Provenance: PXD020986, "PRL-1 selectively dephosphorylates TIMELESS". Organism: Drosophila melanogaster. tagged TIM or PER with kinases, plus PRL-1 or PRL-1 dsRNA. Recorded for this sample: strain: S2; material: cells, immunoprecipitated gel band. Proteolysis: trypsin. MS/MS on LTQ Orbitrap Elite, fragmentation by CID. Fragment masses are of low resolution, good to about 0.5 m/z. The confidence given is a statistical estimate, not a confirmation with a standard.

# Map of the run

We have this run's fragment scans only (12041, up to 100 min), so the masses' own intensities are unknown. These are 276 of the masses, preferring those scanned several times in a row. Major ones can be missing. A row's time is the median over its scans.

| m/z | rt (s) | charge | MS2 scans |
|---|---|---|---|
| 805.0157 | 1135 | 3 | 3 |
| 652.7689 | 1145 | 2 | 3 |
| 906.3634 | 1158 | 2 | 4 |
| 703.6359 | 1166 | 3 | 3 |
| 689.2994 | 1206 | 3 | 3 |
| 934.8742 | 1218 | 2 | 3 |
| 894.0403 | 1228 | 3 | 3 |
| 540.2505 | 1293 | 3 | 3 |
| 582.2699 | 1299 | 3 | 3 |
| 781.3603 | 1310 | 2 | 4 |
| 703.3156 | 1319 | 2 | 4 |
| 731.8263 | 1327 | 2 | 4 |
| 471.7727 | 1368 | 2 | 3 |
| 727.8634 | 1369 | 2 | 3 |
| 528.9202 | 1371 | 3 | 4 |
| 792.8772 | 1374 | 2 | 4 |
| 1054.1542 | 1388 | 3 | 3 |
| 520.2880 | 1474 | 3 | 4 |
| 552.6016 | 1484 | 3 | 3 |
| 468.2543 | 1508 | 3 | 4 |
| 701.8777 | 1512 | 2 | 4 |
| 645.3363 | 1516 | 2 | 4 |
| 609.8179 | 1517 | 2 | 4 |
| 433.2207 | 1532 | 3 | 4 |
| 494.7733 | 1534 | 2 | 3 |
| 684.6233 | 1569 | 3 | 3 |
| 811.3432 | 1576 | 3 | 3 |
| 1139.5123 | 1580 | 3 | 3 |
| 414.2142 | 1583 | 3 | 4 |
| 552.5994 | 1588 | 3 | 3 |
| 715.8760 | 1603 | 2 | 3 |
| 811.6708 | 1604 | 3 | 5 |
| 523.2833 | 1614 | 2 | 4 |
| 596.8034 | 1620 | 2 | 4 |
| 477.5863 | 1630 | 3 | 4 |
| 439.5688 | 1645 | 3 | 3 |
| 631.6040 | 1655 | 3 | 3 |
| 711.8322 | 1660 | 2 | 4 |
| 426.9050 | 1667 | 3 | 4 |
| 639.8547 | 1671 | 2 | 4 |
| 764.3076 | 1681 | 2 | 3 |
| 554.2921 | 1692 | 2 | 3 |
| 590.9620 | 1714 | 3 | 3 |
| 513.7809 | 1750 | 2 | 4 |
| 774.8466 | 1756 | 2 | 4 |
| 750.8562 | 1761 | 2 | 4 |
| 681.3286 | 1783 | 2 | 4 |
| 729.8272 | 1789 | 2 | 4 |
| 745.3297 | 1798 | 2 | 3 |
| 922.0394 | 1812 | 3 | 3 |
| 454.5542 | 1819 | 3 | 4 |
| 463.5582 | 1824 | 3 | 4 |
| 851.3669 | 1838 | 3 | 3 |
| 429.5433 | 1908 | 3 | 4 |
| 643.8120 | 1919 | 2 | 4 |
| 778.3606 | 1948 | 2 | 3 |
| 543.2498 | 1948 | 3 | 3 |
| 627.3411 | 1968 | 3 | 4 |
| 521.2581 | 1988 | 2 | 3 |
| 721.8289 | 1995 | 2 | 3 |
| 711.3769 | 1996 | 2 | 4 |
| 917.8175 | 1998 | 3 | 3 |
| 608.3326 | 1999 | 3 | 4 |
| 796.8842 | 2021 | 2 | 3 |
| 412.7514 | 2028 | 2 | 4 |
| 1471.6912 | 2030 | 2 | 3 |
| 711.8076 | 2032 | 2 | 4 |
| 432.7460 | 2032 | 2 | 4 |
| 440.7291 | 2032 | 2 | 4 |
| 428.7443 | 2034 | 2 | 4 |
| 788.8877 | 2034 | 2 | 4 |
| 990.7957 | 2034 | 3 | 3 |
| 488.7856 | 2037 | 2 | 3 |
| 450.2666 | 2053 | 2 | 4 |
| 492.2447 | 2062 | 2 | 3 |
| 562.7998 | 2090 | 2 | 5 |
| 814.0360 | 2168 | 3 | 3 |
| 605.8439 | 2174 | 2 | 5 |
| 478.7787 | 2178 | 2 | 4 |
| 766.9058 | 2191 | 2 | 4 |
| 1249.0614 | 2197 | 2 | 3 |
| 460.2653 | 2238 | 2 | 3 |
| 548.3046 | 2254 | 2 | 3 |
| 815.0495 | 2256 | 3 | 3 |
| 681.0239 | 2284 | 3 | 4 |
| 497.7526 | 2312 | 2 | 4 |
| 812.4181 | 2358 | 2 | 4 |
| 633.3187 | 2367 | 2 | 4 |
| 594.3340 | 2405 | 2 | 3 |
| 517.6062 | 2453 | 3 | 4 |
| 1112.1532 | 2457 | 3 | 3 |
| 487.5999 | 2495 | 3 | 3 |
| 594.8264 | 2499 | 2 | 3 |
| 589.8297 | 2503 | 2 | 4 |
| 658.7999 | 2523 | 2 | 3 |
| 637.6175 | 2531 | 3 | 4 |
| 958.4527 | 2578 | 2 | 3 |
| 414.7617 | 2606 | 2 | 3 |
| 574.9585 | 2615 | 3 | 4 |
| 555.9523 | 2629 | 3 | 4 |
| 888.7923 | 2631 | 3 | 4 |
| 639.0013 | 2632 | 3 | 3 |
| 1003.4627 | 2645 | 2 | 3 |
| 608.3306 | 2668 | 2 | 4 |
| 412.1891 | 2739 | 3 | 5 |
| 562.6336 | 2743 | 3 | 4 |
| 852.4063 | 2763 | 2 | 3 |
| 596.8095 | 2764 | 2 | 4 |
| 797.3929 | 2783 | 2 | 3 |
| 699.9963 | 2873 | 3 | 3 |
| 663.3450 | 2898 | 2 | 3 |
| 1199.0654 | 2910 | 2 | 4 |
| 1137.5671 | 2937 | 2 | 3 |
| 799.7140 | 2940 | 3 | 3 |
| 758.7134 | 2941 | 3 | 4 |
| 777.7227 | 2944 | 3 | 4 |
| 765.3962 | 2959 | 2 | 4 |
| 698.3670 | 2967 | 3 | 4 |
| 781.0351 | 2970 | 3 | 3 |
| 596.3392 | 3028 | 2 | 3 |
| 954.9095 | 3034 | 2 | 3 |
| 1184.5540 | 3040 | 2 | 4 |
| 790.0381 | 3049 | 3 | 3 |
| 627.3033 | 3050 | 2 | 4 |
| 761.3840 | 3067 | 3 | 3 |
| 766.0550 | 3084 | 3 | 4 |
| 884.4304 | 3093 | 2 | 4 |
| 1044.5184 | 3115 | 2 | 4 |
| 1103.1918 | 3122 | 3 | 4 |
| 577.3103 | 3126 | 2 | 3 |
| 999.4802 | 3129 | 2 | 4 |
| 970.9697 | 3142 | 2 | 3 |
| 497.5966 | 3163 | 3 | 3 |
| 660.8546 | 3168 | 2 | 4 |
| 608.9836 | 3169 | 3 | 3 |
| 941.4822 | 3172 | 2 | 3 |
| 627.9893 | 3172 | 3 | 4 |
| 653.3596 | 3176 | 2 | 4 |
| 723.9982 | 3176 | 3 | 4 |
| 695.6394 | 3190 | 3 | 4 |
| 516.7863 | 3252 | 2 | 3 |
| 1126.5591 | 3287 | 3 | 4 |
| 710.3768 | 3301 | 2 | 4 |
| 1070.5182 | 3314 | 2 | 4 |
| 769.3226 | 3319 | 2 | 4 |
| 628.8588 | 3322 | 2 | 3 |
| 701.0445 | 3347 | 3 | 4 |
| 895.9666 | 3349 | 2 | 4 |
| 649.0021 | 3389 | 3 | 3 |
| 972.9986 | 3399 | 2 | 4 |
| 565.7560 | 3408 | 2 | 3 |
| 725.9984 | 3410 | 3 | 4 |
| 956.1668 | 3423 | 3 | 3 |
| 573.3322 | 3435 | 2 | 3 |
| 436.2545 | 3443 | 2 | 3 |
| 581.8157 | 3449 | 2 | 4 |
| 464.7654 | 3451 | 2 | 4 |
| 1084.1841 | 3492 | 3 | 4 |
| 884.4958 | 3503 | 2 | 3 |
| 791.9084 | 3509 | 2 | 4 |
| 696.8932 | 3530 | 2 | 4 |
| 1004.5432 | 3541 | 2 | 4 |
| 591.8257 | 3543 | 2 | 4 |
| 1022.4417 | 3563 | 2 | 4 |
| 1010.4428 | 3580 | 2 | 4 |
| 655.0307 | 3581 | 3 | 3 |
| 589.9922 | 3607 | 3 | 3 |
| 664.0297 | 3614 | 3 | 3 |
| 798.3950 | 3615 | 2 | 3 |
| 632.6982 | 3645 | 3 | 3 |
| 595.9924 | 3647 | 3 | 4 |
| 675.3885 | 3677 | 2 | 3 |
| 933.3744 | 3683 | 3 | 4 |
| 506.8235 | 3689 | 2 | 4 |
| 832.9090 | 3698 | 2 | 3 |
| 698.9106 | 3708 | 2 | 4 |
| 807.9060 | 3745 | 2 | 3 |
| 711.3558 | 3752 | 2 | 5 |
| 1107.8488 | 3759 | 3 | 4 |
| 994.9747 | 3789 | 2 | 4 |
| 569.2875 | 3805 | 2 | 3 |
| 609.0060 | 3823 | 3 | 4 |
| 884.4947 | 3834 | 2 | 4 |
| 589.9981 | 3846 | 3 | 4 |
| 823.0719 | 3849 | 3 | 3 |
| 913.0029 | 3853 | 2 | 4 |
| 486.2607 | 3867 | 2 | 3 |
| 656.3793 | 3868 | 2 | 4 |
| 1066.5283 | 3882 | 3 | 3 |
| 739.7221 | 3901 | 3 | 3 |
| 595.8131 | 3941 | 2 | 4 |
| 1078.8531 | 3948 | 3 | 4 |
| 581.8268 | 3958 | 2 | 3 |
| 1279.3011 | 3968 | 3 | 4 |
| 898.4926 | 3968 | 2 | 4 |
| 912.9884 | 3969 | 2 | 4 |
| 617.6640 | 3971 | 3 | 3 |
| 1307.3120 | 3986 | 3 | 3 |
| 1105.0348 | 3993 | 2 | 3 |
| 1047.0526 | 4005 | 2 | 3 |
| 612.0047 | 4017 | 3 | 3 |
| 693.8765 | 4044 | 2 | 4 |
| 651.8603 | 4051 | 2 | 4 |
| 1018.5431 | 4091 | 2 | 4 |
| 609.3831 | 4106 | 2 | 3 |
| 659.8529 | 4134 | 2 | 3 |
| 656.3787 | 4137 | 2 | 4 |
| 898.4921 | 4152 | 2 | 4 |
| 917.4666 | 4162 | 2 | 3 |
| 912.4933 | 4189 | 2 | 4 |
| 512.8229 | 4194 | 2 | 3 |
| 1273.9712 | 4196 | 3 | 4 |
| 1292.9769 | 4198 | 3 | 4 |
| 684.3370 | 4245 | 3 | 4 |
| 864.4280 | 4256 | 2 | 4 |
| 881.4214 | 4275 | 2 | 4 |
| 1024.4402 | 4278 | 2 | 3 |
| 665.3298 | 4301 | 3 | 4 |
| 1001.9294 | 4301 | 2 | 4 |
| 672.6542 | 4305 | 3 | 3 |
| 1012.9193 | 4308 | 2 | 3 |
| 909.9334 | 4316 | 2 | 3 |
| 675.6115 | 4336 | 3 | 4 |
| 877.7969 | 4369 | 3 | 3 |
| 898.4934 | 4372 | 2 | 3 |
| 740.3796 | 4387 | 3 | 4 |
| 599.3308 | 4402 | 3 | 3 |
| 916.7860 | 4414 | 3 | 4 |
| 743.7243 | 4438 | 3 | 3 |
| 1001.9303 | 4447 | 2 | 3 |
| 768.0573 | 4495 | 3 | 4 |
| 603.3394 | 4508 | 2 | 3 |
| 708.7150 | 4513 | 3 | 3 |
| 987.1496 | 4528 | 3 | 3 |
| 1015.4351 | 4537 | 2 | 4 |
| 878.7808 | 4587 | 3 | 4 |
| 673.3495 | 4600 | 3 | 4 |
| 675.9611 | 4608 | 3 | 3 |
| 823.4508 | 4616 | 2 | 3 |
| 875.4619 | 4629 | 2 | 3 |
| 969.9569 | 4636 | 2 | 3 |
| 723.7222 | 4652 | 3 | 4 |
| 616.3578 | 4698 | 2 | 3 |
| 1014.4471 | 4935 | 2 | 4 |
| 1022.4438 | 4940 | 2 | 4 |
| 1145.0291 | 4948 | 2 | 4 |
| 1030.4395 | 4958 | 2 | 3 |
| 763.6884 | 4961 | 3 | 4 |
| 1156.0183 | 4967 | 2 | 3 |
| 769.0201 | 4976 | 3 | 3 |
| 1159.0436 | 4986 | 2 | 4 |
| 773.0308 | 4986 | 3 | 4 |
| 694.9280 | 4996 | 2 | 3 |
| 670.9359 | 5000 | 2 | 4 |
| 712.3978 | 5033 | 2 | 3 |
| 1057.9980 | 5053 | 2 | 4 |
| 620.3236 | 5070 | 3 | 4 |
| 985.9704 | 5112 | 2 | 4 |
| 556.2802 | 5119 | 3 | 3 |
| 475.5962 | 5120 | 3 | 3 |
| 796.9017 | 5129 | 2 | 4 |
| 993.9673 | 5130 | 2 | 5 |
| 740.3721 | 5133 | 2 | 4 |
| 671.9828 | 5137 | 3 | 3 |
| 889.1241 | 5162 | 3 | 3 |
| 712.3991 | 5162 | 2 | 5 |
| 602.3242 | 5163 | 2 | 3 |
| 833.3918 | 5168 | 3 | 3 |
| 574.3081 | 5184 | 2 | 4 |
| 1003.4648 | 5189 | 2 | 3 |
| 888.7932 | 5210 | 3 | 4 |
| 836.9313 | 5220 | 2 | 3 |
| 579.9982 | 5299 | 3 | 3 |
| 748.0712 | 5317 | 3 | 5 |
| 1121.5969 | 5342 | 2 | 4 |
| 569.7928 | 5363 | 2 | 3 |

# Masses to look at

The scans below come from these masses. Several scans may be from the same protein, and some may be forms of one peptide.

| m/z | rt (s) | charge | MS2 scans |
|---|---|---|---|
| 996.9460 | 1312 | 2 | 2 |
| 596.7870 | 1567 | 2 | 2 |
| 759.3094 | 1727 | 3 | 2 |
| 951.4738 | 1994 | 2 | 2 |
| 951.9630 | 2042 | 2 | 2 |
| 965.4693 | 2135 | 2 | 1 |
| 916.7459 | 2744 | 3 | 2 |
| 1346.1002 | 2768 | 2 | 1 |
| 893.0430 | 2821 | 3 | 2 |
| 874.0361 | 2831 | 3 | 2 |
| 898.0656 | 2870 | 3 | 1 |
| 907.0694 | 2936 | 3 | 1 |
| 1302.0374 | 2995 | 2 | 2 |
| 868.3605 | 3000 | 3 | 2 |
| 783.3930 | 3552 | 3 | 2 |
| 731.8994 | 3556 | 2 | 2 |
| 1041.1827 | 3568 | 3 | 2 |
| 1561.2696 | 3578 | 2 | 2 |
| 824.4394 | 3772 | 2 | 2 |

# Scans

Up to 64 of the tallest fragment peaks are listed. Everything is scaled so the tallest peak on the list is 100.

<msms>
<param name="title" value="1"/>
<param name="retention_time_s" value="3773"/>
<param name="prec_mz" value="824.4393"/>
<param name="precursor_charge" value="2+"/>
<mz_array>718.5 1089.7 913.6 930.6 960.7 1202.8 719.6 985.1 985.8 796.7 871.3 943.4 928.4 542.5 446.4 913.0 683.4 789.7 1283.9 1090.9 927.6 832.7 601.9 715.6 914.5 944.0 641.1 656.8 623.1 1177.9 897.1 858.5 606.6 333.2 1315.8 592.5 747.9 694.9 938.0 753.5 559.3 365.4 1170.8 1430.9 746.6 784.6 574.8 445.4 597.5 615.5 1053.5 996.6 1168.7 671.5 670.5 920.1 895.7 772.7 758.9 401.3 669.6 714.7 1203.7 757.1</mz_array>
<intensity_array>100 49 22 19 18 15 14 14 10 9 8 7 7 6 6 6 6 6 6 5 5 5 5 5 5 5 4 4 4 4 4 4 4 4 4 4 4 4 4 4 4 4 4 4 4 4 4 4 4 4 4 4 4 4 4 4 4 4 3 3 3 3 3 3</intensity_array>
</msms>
Peaks accounted for:
365.4	y3
718.5	y7
960.7	y9
1089.7	y10
1202.8	y11
1315.8	y12
446.4	b4
930.6	b8
1283.9	b12
1430.9	b13
542.5	b5-NH3
670.5	b6-H2O
671.5	b6-NH3
913.6	b8-NH3
719.6	y7 isotope
914.5	b8-NH3 isotope
1090.9	y10 isotope
1203.7	y11 isotope
Candidates, best first:
* ANFLIEELPQGAFAK, 0.99
Source protein: Protein lingerer (lig, Q86S05)

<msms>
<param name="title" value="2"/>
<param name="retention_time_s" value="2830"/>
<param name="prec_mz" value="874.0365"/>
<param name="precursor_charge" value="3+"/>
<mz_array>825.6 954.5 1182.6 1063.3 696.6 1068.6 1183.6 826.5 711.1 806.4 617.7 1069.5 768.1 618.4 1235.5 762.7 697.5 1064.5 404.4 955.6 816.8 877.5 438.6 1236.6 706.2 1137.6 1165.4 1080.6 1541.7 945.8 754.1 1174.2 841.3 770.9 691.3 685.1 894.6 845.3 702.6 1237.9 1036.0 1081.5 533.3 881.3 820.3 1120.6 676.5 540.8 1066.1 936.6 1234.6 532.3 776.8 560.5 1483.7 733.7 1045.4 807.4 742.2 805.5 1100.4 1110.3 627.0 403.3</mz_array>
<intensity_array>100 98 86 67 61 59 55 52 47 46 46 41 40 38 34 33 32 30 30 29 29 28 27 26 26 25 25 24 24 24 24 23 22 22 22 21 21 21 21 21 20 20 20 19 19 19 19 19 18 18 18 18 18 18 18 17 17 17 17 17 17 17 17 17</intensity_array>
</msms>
Peaks accounted for:
404.4	y4
533.3	y5
696.6	y6
825.6	y7
954.5	y8
1068.6	y9
1182.6	y10
685.1	y11++
1483.7	y12
770.9	y13++
894.6	b8
1080.6	b9
540.8	b9++
627.0	b11++
776.8	b13++
936.6	y8-H2O
733.7	y12-H2O++
691.3	b6-NH3
805.5	b7-H2O
806.4	b7-NH3
877.5	b8-NH3
1120.6	b10-NH3
711.1	b12-H2O++
768.1	b13-H2O++
1137.6	b10 or b19++
1237.9	b21++ or y21-H2O++
697.5	y6 isotope
807.4	b7-NH3 isotope
826.5	y7 isotope
955.6	y8 isotope
1069.5	y9 isotope
1081.5	b9 isotope
1183.6	y10 isotope
Candidates, best first:
* QQQAHDDAWGDWNNEEYEGSLK, 0.99
Source protein: Protein lingerer (lig, Q86S05)

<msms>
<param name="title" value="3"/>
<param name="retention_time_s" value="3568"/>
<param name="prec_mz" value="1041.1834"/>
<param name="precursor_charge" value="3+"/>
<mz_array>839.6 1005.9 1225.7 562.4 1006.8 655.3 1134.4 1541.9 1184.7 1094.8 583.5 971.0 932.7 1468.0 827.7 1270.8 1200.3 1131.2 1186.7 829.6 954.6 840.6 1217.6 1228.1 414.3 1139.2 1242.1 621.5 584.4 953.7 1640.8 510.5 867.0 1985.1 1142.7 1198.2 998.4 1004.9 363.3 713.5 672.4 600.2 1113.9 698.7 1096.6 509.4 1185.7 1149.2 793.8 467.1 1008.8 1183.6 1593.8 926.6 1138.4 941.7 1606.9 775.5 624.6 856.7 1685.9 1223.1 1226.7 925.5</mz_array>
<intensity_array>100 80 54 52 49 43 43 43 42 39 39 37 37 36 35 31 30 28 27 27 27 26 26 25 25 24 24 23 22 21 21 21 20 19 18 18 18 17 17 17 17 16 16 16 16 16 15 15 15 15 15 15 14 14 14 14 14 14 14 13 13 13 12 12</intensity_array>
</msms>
Peaks accounted for:
363.3	y3
583.5	y5
839.6	y8
1225.7	y12
1640.8	y16
941.7	y18++
1005.9	y20++
600.2	b5
827.7	b7
1183.6	b11
509.4	y4-NH3
932.7	y18-H2O++
1094.8	b10-H2O
840.6	y8 isotope
1226.7	y12 isotope
Candidates, best first:
* SQQQQQVTLAAGLQSSQISDALNAAGYTSR, 0.90
Source protein: Protein lingerer (lig, Q86S05)

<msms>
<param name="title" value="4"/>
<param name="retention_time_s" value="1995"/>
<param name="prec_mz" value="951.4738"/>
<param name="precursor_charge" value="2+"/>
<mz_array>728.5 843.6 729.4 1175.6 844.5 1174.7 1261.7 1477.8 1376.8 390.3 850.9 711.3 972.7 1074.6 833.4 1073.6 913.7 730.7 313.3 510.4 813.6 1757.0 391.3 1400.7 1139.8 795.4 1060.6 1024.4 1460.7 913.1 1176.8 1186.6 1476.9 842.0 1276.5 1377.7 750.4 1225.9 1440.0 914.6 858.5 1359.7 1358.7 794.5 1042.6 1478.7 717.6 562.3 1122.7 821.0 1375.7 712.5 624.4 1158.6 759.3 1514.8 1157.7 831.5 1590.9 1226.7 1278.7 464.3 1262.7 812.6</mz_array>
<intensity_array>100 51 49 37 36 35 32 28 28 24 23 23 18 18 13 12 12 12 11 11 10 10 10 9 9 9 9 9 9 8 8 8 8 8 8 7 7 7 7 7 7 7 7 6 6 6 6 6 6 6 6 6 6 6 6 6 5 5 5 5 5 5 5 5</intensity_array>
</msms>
Peaks accounted for:
390.3	y3
843.6	y7
972.7	y8
1073.6	y9
1174.7	y10
1261.7	y11
1375.7	y12
1476.9	y13
795.4	y14++
313.3	b3
1358.7	y12-NH3
510.4	b5-NH3
624.4	b6-NH3
812.6	b8-NH3
913.7	b9-NH3
1042.6	b10-NH3
728.5	y6 or b7
844.5	y7 isotope
914.6	b9-NH3 isotope
1262.7	y11 isotope
1359.7	y12-NH3 isotope
Candidates, best first:
* IAQITNSTTEDPQINEK, 0.99
Source protein: Protein lingerer (lig, Q86S05)

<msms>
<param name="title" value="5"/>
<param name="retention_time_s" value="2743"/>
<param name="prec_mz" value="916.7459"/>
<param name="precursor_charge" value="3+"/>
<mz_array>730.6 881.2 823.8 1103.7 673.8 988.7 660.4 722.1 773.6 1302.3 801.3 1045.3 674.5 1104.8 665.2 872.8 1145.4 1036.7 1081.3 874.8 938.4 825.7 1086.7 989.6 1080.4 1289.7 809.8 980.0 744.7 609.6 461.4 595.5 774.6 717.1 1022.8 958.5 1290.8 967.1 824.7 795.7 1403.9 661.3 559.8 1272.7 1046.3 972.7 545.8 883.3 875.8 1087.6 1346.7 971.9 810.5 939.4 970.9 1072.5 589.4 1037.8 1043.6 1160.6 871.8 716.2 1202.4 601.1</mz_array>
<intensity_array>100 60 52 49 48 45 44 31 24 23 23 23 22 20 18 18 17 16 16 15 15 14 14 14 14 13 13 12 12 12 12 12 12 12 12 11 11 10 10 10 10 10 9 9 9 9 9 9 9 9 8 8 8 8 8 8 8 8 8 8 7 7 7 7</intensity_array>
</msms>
Peaks accounted for:
461.4	y4
589.4	y5
660.4	y6
773.6	y7
874.8	y8
988.7	y9
1103.7	y10
1289.7	y11
559.8	b10++
609.6	b11++
1346.7	b12
673.8	b12++
730.6	b13++
823.8	b14++
1045.3	b18++
1086.7	y10-NH3
1272.7	y11-NH3
795.7	b8 or b21-H2O+++
661.3	y6 isotope
774.6	y7 isotope
875.8	y8 isotope
1087.6	y10-NH3 isotope
1104.8	y10 isotope
1290.8	y11 isotope
Candidates, best first:
* GGNANEDHH(cam)EVELWDNTIAQNAEK, 0.25
* GGNANEDH(cam)HEVELWDNTIAQNAEK, 0.20
* GGNANEDHHE(cam)VELWDNTIAQNAEK, 0.10
* GGNANED(cam)HHEVELWDNTIAQNAEK, 0.05
* something else, 0.40
Source protein: Protein lingerer (lig, Q86S05), if the peptide is right

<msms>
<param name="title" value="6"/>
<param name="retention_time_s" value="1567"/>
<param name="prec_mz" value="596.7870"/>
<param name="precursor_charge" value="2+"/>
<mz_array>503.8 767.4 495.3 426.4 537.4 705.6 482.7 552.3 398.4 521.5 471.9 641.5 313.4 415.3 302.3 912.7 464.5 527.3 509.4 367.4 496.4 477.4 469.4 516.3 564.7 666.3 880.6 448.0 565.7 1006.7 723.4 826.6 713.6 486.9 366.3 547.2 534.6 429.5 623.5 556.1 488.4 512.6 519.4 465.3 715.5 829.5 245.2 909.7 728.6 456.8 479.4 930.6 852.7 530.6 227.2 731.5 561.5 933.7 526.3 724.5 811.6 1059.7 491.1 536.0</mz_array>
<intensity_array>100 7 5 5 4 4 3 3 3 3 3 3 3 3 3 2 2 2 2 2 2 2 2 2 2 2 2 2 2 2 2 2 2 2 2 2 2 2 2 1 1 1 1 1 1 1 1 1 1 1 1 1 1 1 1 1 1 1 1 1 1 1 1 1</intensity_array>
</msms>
Against scan 4, this peptide measures about 709.37 Da lighter. The peaks in common include that scan's b3. Moved by the same mass: scan 4's y11 to 552.3 (y5 here), y13 to 767.4 (y7 here).
Peaks accounted for:
552.3	y5
767.4	y7
313.4	b3
426.4	b4
527.3	b5
641.5	b6
509.4	b5-H2O
912.7	b9-H2O
398.4	a4
Candidates, best first:
* IAQITNSTTED, 0.90
Source protein: Protein lingerer (lig, Q86S05)

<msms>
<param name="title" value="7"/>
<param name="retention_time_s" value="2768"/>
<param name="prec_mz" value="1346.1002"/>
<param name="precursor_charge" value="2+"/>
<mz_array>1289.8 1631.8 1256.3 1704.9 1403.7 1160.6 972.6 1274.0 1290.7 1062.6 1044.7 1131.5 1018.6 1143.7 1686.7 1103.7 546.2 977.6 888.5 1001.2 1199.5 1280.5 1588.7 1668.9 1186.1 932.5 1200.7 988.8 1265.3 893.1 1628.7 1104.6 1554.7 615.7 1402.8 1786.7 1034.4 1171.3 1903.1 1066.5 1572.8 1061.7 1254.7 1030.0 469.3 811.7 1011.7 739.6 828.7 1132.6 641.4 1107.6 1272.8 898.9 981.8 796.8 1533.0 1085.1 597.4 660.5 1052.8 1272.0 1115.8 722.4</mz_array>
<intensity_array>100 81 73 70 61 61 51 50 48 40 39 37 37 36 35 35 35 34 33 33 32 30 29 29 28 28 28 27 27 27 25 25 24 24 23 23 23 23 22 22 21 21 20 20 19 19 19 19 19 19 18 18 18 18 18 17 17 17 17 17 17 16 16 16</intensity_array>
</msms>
Peaks accounted for:
660.5	y6
988.8	y9
1103.7	y10
1289.8	y11
932.5	b9
1061.7	b10
1160.6	b11
1588.7	b14
641.4	b7-NH3
1272.8	y11-NH3 or b12-NH3
1402.8	y12 or b13
1104.6	y10 isotope
1290.7	y11 isotope
Candidates, best first:
* GGNANEDHHEVELWDNTIAQNAEK, 0.90
Source protein: Protein lingerer (lig, Q86S05)

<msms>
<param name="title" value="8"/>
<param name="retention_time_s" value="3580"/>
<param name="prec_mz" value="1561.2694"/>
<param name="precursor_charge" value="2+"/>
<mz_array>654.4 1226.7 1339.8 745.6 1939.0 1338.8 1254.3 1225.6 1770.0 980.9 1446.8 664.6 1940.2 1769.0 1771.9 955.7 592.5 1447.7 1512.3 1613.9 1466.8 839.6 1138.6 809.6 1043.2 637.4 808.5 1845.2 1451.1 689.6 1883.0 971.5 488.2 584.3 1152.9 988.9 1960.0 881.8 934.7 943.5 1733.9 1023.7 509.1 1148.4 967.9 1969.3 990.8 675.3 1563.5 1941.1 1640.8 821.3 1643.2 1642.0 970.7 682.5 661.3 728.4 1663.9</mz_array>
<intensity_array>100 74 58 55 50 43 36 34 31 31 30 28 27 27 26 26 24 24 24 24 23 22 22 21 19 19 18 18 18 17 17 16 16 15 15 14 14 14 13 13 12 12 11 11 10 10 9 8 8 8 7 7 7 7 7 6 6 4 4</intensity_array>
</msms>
Same neutral mass as scan 3, in a different charge state and at about the same time. Shared peaks include that scan's y8, y12 and y16.
Peaks accounted for:
654.4	y6
839.6	y8
1138.6	y11
1225.6	y12
1338.8	y13
1466.8	y14
1640.8	y16
1769.0	y17
1939.0	y19
1148.4	y23++
728.4	b6
637.4	y6-NH3
809.6	b7-H2O
1023.7	y10 or b9-H2O
1642.0	y16 isotope
1770.0	y17 isotope
1940.2	y19 isotope
Candidates, best first:
* SQQQQQVTLAAGLQSSQISDALNAAGYTSR, 0.90
Source protein: Protein lingerer (lig, Q86S05)

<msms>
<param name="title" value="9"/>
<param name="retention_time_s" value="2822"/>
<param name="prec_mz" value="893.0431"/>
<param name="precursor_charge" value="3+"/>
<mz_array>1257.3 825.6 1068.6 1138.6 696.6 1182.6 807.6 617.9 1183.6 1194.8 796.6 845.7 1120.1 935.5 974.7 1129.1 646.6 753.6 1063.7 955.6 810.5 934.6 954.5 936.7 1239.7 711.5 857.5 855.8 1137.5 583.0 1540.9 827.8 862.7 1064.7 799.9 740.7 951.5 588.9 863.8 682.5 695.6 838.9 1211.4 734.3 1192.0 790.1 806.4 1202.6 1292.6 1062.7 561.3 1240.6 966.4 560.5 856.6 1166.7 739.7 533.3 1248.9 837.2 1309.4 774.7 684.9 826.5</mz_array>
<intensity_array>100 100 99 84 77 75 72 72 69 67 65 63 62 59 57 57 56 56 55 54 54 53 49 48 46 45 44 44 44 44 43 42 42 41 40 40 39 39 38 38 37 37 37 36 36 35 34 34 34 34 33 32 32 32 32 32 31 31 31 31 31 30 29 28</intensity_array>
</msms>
Peaks accounted for:
533.3	y5
696.6	y6
825.6	y7
954.5	y8
1068.6	y9
1182.6	y10
684.9	y11++
1540.9	y13
1211.4	y20++
951.5	b8
1194.8	b10
862.7	b14++
1137.5	b9 or b18++
826.5	y7 isotope
1183.6	y10 isotope
Candidates, best first:
* QQQAH(cam)DDAWGDWNNEEYEGSLK, 0.15
* QQQAHDD(cam)AWGDWNNEEYEGSLK, 0.10
* QQQAHD(cam)DAWGDWNNEEYEGSLK, 0.05
* something else, 0.70
Source protein: Protein lingerer (lig, Q86S05), if the peptide is right

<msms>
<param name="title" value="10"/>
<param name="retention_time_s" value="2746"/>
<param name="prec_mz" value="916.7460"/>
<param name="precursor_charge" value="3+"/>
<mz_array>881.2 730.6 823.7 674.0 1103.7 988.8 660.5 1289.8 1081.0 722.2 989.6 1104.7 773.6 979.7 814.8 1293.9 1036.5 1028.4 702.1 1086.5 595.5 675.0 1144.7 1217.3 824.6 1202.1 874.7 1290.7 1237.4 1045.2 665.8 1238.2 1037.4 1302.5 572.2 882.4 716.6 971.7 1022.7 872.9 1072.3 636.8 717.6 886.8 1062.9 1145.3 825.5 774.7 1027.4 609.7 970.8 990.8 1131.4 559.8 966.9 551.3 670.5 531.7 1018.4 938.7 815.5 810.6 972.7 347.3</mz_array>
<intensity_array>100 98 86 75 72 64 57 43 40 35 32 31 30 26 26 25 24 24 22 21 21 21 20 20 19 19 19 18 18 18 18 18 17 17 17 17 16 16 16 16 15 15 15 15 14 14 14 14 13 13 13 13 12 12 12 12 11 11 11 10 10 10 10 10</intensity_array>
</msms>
Peaks accounted for:
347.3	y3
660.5	y6
773.6	y7
874.7	y8
1103.7	y10
1289.8	y11
702.1	y12++
559.8	b10++
674.0	b12++
730.6	b13++
823.7	b14++
1045.2	b18++
1144.7	b20++
1237.4	b22++
979.7	b17-H2O++
988.8	b17++ or y9
774.7	y7 isotope
1104.7	y10 isotope
1290.7	y11 isotope
Candidates, best first:
* GGNANEDH(cam)HEVELWDNTIAQNAEK, 0.20
* GGNANEDHH(cam)EVELWDNTIAQNAEK, 0.20
* GGNANED(cam)HHEVELWDNTIAQNAEK, 0.10
* GGNANEDHHE(cam)VELWDNTIAQNAEK, 0.10
* something else, 0.40
Source protein: Protein lingerer (lig, Q86S05), if the peptide is right

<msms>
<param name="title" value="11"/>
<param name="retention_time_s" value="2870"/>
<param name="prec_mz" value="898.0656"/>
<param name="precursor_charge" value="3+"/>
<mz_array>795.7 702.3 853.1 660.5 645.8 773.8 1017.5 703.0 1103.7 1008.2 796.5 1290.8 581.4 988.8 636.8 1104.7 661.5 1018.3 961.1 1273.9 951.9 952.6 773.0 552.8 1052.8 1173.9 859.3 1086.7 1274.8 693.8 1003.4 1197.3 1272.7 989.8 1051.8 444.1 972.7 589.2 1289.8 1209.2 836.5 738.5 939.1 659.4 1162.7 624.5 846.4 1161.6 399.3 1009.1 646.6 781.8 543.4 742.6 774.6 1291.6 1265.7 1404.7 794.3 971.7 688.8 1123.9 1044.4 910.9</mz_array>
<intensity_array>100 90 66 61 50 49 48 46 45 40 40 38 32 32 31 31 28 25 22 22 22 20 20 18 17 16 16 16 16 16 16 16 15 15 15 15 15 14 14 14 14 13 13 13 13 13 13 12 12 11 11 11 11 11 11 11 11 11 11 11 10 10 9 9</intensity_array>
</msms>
Compared with scan 7, this peptide measures about 0.99 Da heavier. The peaks in common include scan 7's y6, y9 and y10.
Peaks accounted for:
660.5	y6
773.8	y7
988.8	y9
1103.7	y10
552.8	y10++
1197.3	y20++
659.4	b7
1161.6	b11
581.4	b11++
1290.8	b12
795.7	b14++
853.1	b15++
1052.8	b19++
1173.9	b21++
1209.2	b22++
1273.9	b23++
971.7	y9-NH3
1086.7	y10-NH3
1008.2	b18-H2O++
645.8	b12++ or y11++
1272.7	b12-H2O or y11-NH3
1289.8	y11 or y22++
661.5	y6 isotope
774.6	y7 isotope
989.8	y9 isotope
1104.7	y10 isotope
1291.6	b12 isotope
Candidates, best first:
* GGNAN(deam)EDHHEVELWDNTIAQNAEK, 0.65
* GGN(deam)ANEDHHEVELWDNTIAQNAEK, 0.20
Source protein: Protein lingerer (lig, Q86S05)

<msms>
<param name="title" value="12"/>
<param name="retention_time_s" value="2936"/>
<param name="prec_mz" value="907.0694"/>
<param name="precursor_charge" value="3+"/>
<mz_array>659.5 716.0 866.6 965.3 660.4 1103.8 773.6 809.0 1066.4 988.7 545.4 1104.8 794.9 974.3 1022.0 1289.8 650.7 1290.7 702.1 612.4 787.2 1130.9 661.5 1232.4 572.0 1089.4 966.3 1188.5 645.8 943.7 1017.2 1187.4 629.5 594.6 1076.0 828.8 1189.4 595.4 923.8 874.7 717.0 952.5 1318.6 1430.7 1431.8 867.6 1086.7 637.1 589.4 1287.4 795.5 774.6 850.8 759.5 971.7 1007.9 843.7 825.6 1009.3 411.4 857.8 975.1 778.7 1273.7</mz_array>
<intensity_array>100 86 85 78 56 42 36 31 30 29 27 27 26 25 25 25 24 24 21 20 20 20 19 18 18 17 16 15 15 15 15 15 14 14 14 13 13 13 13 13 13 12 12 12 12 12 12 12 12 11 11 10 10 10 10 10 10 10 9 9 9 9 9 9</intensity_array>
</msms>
Peaks accounted for:
589.4	y5
660.4	y6
773.6	y7
874.7	y8
988.7	y9
1103.8	y10
1289.8	y11
702.1	y12++
1232.4	y21++
545.4	b10++
659.5	b12++
1430.7	b13
716.0	b13++
809.0	b14++
866.6	b15++
923.8	b16++
974.3	b17++
1187.4	b21++
1287.4	b23++
1086.7	y10-NH3
965.3	b17-H2O++
1066.4	b19++ or y18-H2O++
661.5	y6 isotope
774.6	y7 isotope
1104.8	y10 isotope
1290.7	y11 isotope
1431.8	b13 isotope
Candidates, best first:
* (fo)-GGNANEDHHEVELWDNTIAQNAEK, 0.45
* something else, 0.55
Source protein: Protein lingerer (lig, Q86S05), if the peptide is right

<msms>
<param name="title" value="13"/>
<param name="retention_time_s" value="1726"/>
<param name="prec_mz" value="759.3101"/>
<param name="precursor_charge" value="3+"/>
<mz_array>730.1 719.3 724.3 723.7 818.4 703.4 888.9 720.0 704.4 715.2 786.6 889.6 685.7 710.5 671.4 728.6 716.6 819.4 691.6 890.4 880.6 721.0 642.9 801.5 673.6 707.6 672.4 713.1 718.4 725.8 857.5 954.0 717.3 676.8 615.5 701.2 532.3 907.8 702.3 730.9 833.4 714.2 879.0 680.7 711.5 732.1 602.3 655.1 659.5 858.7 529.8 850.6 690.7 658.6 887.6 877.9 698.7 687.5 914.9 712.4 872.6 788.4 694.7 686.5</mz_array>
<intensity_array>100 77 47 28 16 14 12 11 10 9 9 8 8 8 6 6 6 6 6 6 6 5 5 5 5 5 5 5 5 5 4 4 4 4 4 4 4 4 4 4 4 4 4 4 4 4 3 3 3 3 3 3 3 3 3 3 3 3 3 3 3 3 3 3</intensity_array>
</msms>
Peaks accounted for:
532.3	y5
703.4	y7
818.4	y8
889.6	y9
715.2	b8
786.6	b9
857.5	b10
730.1	b16++
819.4	y8 isotope
Candidates, best first:
* AANNTADGAAGDGDWADGNGNADR, 0.90
Source protein: Protein lingerer (lig, Q86S05)

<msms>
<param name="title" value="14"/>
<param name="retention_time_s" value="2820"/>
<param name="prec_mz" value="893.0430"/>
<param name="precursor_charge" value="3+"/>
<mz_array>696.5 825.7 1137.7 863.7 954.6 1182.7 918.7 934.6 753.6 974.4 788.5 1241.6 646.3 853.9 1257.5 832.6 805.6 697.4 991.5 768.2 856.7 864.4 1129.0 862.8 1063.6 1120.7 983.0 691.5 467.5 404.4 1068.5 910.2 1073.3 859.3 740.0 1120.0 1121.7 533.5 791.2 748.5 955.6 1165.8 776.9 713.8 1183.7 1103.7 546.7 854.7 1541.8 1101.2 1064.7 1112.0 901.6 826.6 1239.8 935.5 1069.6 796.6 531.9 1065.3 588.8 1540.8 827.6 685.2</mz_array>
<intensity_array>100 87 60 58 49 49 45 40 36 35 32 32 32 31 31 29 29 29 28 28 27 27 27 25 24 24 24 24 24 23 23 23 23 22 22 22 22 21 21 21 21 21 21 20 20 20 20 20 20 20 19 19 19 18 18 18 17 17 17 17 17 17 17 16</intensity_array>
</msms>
Peaks accounted for:
404.4	y4
533.5	y5
696.5	y6
825.7	y7
954.6	y8
1068.5	y9
1182.7	y10
685.2	y11++
1540.8	y13
805.6	b13++
862.8	b14++
991.5	b16++
1073.3	b17++
934.6	b8-NH3
1120.7	b9-NH3
796.6	b13-H2O++
748.5	b12++ or b6-NH3
1137.7	b18++ or b9
697.4	y6 isotope
826.6	y7 isotope
935.5	b8-NH3 isotope
955.6	y8 isotope
1069.6	y9 isotope
1183.7	y10 isotope
1541.8	y13 isotope
Candidates, best first:
* QQQAH(cam)DDAWGDWNNEEYEGSLK, 0.30
* QQQAHDD(cam)AWGDWNNEEYEGSLK, 0.20
* QQQAHD(cam)DAWGDWNNEEYEGSLK, 0.15
* something else, 0.35
Source protein: Protein lingerer (lig, Q86S05), if the peptide is right

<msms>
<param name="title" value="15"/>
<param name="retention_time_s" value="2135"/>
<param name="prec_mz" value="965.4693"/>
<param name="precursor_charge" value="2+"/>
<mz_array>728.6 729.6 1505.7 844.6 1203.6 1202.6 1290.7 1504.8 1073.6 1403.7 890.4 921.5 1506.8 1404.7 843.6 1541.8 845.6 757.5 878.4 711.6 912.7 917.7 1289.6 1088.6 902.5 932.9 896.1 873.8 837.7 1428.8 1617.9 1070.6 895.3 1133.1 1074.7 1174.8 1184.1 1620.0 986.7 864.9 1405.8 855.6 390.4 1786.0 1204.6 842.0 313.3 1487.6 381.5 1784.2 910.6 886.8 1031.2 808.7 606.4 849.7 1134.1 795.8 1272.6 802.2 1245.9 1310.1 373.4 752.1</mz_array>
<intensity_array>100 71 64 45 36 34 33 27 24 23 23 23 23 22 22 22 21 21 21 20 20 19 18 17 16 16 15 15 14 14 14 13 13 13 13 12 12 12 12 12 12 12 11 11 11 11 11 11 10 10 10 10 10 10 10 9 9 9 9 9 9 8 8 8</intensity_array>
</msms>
Compared with scan 4, the neutral mass is about 27.99 Da heavier. Recurring here: scan 4's b3, y3, y7, y9 and y10. Shifted by that mass: scan 4's y11 to 1289.6, y12 to 1403.7, y13 to 1504.8.
Peaks accounted for:
390.4	y3
728.6	y6
843.6	y7
1073.6	y9
1174.8	y10
1289.6	y11
1403.7	y12
1504.8	y13
1617.9	y14
313.3	b3
1202.6	b11
1070.6	b10-NH3
1074.7	y9 isotope
1404.7	y12 isotope
Candidates, best first:
* IAQITNS(fo)TTEDPQINEK, 0.85
* something else, 0.15
Source protein: Protein lingerer (lig, Q86S05)

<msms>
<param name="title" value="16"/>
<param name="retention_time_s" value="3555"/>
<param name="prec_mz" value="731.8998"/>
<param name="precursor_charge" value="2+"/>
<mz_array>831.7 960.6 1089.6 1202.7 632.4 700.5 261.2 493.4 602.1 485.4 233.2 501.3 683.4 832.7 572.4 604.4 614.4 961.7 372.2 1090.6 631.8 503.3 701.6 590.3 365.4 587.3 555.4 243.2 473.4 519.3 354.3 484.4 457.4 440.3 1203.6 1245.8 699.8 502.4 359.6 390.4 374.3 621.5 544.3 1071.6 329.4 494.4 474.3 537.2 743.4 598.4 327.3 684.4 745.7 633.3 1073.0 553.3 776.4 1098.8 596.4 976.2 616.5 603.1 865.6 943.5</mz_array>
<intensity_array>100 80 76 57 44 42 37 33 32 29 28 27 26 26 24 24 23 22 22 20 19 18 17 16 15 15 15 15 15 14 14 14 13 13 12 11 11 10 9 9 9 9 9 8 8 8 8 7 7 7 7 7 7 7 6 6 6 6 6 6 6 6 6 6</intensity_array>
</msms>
Compared with scan 1, the neutral mass is about 185.08 Da lighter. Shared peaks include scan 1's y3, y9, y10 and y11. Moved by the same mass: scan 1's b4 to 261.2 (b2 here), b8 to 745.7 (b6 here), b12 to 1098.8 (b10 here), b13 to 1245.8 (b11 here).
Peaks accounted for:
365.4	y3
493.4	y5
621.5	y6
831.7	y8
960.6	y9
1089.6	y10
1202.7	y11
602.1	y11++
261.2	b2
374.3	b3
503.3	b4
632.4	b5
745.7	b6
1098.8	b10
1245.8	b11
943.5	y9-NH3
1071.6	y10-H2O
243.2	b2-H2O
485.4	b4-H2O
614.4	b5-H2O
233.2	a2
604.4	a5 or y6-NH3
494.4	y5 isotope
633.3	b5 isotope
832.7	y8 isotope
961.7	y9 isotope
1090.6	y10 isotope
1203.6	y11 isotope
Candidates, best first:
* FLIEELPQGAFAK, 0.99
Source protein: Protein lingerer (lig, Q86S05)

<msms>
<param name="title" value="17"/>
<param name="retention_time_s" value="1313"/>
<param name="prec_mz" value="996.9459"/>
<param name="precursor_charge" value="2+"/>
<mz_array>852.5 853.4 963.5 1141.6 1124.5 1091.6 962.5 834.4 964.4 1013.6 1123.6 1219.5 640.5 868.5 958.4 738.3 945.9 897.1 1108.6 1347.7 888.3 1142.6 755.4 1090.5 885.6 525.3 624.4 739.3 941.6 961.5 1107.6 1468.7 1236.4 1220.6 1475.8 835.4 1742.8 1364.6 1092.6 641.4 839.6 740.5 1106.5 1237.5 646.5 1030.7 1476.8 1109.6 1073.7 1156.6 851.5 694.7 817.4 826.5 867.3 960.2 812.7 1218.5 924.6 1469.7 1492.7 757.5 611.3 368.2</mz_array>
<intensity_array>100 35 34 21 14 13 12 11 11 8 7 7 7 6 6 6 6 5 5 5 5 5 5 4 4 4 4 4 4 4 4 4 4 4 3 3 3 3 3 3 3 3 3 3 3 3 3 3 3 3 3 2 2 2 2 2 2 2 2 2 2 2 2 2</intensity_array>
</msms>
Peaks accounted for:
525.3	y4
640.5	y5
755.4	y6
852.5	y7
1108.6	y9
1492.7	y12
839.6	y14++
897.1	y15++
757.5	b7
885.6	b8
1013.6	b9
1141.6	b10
1468.7	b13
834.4	y7-H2O
962.5	y8-H2O
963.5	y8-NH3
1090.5	y9-H2O
1091.6	y9-NH3
1347.7	y11-NH3
1475.8	y12-NH3
611.3	b6-H2O
868.5	b8-NH3
1123.6	b10-H2O
1124.5	b10-NH3
1742.8	b15-NH3
641.4	y5 isotope
853.4	y7 isotope
964.4	y8-NH3 isotope
1092.6	y9-NH3 isotope
1109.6	y9 isotope
1142.6	b10 isotope
1469.7	b13 isotope
1476.8	y12-NH3 isotope
Candidates, best first:
* SIDGQQQQQQPDDYQSK, 0.99
Source protein: Protein lingerer (lig, Q86S05)

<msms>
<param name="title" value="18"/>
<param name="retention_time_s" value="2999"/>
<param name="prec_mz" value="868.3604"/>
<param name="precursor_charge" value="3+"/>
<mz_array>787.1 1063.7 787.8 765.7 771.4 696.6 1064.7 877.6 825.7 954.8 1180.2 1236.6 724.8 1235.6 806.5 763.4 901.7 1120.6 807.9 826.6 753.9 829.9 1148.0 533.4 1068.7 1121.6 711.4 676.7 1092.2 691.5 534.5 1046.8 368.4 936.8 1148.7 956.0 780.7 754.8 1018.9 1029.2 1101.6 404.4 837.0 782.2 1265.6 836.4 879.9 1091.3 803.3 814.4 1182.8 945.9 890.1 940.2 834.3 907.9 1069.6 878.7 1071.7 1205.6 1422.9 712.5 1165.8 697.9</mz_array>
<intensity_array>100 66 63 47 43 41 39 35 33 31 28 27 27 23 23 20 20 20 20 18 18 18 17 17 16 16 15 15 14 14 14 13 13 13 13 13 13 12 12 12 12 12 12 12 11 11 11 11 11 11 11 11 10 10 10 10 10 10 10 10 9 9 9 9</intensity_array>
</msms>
Relative to scan 2, this peptide measures about 17.03 Da lighter. Shared peaks include scan 2's y4, y5, y6, y9 and y10. Moved by the same mass: that scan's b8 to 877.6, b9 to 1063.7.
Peaks accounted for:
404.4	y4
533.4	y5
696.6	y6
1068.7	y9
1182.8	y10
368.4	b3
691.5	b6
806.5	b7
877.6	b8
1063.7	b9
1120.6	b10
711.4	b12++
890.1	b15++
954.8	b16++
825.7	b14++ or y7
878.7	b8 isotope
1064.7	b9 isotope
1069.6	y9 isotope
1121.6	b10 isotope
Candidates, best first:
* (pyro)-QQQAHDDAWGDWNNEEYEGSLK, 0.99
Source protein: Protein lingerer (lig, Q86S05)

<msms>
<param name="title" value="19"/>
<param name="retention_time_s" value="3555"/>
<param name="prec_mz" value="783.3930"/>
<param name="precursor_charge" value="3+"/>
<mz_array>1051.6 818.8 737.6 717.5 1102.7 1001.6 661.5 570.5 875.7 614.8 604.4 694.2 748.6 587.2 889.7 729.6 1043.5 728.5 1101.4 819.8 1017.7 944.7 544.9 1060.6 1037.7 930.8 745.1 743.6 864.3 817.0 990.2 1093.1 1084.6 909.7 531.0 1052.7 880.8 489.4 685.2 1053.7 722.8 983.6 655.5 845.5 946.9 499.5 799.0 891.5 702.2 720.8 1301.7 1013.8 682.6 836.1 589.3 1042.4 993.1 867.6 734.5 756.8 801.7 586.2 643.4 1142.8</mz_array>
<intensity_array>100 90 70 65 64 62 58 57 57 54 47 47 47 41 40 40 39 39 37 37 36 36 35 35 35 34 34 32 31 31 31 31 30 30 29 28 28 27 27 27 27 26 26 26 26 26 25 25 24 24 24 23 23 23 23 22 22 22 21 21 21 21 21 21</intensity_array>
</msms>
Peaks accounted for:
489.4	y4
604.4	y5
889.7	y8
1102.7	y10
880.8	y17++
944.7	y18++
589.3	b5
845.5	b7
1001.6	b9
930.8	b18++
983.6	b9-H2O
717.5	b6 or y6
Candidates, best first:
* (cam)-STSQQQQGVSSAVNATIDQLTK, 0.35
* STSQQQQGVSSAVNATID(cam)QLTK, 0.15
* something else, 0.50
Source protein: Protein lingerer (lig, Q86S05), if the peptide is right

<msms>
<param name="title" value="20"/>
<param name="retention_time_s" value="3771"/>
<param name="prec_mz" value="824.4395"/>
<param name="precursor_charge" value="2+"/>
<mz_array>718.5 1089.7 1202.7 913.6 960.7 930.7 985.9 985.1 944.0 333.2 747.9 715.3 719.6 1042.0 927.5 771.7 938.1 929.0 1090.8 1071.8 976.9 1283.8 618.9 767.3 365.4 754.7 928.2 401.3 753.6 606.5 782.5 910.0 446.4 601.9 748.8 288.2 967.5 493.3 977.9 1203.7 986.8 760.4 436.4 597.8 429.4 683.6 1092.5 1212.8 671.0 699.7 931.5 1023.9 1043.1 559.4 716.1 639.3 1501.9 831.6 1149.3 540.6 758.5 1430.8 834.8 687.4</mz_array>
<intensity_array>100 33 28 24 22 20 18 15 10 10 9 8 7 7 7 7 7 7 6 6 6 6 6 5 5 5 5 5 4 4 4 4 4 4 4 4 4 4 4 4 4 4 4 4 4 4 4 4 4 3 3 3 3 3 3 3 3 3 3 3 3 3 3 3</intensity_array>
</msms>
Same precursor as scan 1 and at about the same time. Recurring here: scan 1's b8, b12, b13, y3, y7, y9, y10 and y11.
Peaks accounted for:
365.4	y3
436.4	y4
493.3	y5
718.5	y7
831.6	y8
960.7	y9
1089.7	y10
1202.7	y11
333.2	b3
446.4	b4
559.4	b5
930.7	b8
1212.8	b11
1283.8	b12
1430.8	b13
1501.9	b14
1071.8	y10-H2O
429.4	b4-NH3
913.6	b8-NH3
719.6	y7 isotope
931.5	b8 isotope
1090.8	y10 isotope
1203.7	y11 isotope
Candidates, best first:
* ANFLIEELPQGAFAK, 0.99
Source protein: Protein lingerer (lig, Q86S05)

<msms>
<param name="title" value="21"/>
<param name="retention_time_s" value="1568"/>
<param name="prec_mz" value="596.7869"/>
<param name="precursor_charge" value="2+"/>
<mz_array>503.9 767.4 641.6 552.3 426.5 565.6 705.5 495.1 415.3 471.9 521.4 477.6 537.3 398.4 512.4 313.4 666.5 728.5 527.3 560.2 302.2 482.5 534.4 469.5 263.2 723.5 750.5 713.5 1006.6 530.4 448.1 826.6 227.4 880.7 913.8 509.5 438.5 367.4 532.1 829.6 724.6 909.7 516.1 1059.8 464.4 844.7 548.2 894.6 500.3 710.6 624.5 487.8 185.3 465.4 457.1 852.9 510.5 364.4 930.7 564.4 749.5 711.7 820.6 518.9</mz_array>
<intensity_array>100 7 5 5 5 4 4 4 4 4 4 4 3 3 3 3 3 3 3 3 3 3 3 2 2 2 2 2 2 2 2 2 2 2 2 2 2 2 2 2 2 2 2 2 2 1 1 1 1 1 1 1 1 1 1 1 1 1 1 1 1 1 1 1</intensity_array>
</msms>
Same precursor as scan 6 and at about the same time. Recurring here: that scan's b3, b4, b6, y5 and y7.
Peaks accounted for:
263.2	y2
552.3	y5
666.5	y6
767.4	y7
313.4	b3
426.5	b4
641.6	b6
728.5	b7
534.4	y5-H2O
750.5	y7-NH3
398.4	a4
Candidates, best first:
* IAQITNSTTED, 0.99
Source protein: Protein lingerer (lig, Q86S05)

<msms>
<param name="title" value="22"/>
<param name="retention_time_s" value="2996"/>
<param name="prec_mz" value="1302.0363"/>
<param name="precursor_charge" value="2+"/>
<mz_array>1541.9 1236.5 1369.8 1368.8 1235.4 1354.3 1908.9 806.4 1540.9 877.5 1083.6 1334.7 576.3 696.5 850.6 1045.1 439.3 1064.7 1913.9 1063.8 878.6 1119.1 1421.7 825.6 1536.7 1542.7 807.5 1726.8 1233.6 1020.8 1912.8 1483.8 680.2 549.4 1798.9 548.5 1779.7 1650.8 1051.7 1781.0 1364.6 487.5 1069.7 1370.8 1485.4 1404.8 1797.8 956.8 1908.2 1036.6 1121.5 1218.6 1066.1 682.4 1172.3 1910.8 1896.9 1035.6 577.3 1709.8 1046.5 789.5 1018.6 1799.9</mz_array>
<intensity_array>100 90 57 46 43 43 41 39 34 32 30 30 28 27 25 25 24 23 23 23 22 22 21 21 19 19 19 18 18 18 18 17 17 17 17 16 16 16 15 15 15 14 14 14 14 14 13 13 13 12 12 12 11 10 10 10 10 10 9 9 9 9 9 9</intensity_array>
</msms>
Same neutral mass as scan 18, in a different charge state and at about the same time. Shared peaks include scan 18's b7, b8, b9 and y6.
Peaks accounted for:
696.5	y6
825.6	y7
1368.8	y11
1483.8	y12
1540.9	y13
1726.8	y14
1797.8	y15
1912.8	y16
439.3	b4
576.3	b5
806.4	b7
877.5	b8
1063.8	b9
1235.4	b11
1421.7	b12
1051.7	y9-NH3
1709.8	y14-NH3
1781.0	y15-NH3
789.5	b7-NH3
1046.5	b9-NH3
1218.6	b11-NH3
1404.8	b12-NH3
548.5	a5
1035.6	a9
577.3	b5 isotope
807.5	b7 isotope
878.6	b8 isotope
1798.9	y15 isotope
1913.9	y16 isotope
Candidates, best first:
* (pyro)-QQQAHDDAWGDWNNEEYEGSLK, 0.99
Source protein: Protein lingerer (lig, Q86S05)

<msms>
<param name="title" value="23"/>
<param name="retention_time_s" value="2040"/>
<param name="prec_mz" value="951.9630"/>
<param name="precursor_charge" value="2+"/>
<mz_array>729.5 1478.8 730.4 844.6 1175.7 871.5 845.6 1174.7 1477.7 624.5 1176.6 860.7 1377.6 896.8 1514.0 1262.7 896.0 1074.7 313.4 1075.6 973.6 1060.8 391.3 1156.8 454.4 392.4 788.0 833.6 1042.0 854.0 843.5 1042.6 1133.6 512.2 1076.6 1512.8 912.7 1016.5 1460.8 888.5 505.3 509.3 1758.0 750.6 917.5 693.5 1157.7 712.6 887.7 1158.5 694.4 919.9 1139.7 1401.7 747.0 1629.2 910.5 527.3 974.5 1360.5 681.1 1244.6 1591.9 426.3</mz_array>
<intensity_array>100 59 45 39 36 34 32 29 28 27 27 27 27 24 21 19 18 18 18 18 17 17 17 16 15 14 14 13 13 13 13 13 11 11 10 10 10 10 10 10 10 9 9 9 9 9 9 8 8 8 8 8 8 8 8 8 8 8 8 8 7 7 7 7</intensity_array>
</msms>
Against scan 15, the neutral mass is about 27.01 Da lighter. Recurring here: that scan's b3. Moved by the same mass: scan 15's y11 to 1262.7, y13 to 1477.7.
Peaks accounted for:
391.3	y3
729.5	y6
844.6	y7
973.6	y8
1074.7	y9
1175.7	y10
1262.7	y11
1477.7	y13
313.4	b3
426.3	b4
527.3	b5
1174.7	b11
1512.8	b14
1244.6	y11-H2O
1460.8	y13-NH3
509.3	b5-H2O
624.5	b6-NH3
912.7	b9-H2O
1042.6	b10-NH3
730.4	y6 isotope
974.5	y8 isotope
1176.6	y10 isotope
Candidates, best first:
* IAQITNSTTEDPQIN(deam)EK, 0.85
* IAQITNSTTEDPQ(deam)INEK, 0.05
Source protein: Protein lingerer (lig, Q86S05)

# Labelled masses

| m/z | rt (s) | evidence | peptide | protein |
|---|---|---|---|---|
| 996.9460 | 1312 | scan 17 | SIDGQQQQQQPDDYQSK | lig |
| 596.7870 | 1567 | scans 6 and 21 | IAQITNSTTED | lig |
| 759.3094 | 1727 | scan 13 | AANNTADGAAGDGDWADGNGNADR | lig |
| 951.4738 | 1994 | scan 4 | IAQITNSTTEDPQINEK | lig |
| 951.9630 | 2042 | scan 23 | IAQITNSTTEDPQIN(deam)EK (site uncertain) | lig |
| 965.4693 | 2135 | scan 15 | IAQITNS(fo)TTEDPQINEK | lig |
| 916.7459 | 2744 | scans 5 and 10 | GGNANEDHH(cam)EVELWDNTIAQNAEK (only a guess) | lig, if the peptide is right |
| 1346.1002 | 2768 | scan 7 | GGNANEDHHEVELWDNTIAQNAEK | lig |
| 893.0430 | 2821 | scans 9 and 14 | QQQAH(cam)DDAWGDWNNEEYEGSLK (only a guess) | lig, if the peptide is right |
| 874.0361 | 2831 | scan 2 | QQQAHDDAWGDWNNEEYEGSLK | lig |
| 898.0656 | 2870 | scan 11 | GGNAN(deam)EDHHEVELWDNTIAQNAEK (site uncertain) | lig |
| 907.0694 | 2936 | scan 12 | (fo)-GGNANEDHHEVELWDNTIAQNAEK (only a guess) | lig, if the peptide is right |
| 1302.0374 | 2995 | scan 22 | (pyro)-QQQAHDDAWGDWNNEEYEGSLK | lig |
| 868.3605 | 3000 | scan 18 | (pyro)-QQQAHDDAWGDWNNEEYEGSLK | lig |
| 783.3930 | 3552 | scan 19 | (cam)-STSQQQQGVSSAVNATIDQLTK (only a guess) | lig, if the peptide is right |
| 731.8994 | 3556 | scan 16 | FLIEELPQGAFAK | lig |
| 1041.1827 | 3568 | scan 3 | SQQQQQVTLAAGLQSSQISDALNAAGYTSR | lig |
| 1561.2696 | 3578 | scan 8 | SQQQQQVTLAAGLQSSQISDALNAAGYTSR | lig |
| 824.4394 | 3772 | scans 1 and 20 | ANFLIEELPQGAFAK | lig |

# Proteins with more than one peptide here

- Scans 1, 2, 3, 4, 6, 7, 8, 11, 13, 15, 16, 17, 18, 20, 21, 22 and 23: 9 peptides of Protein lingerer (lig, Q86S05). These scans cover residues 72-88, 118-132, 141-164, 281-326 and 625-671 of its 1375 residues. Scans 5, 9, 10, 12, 14 and 19 may belong here too.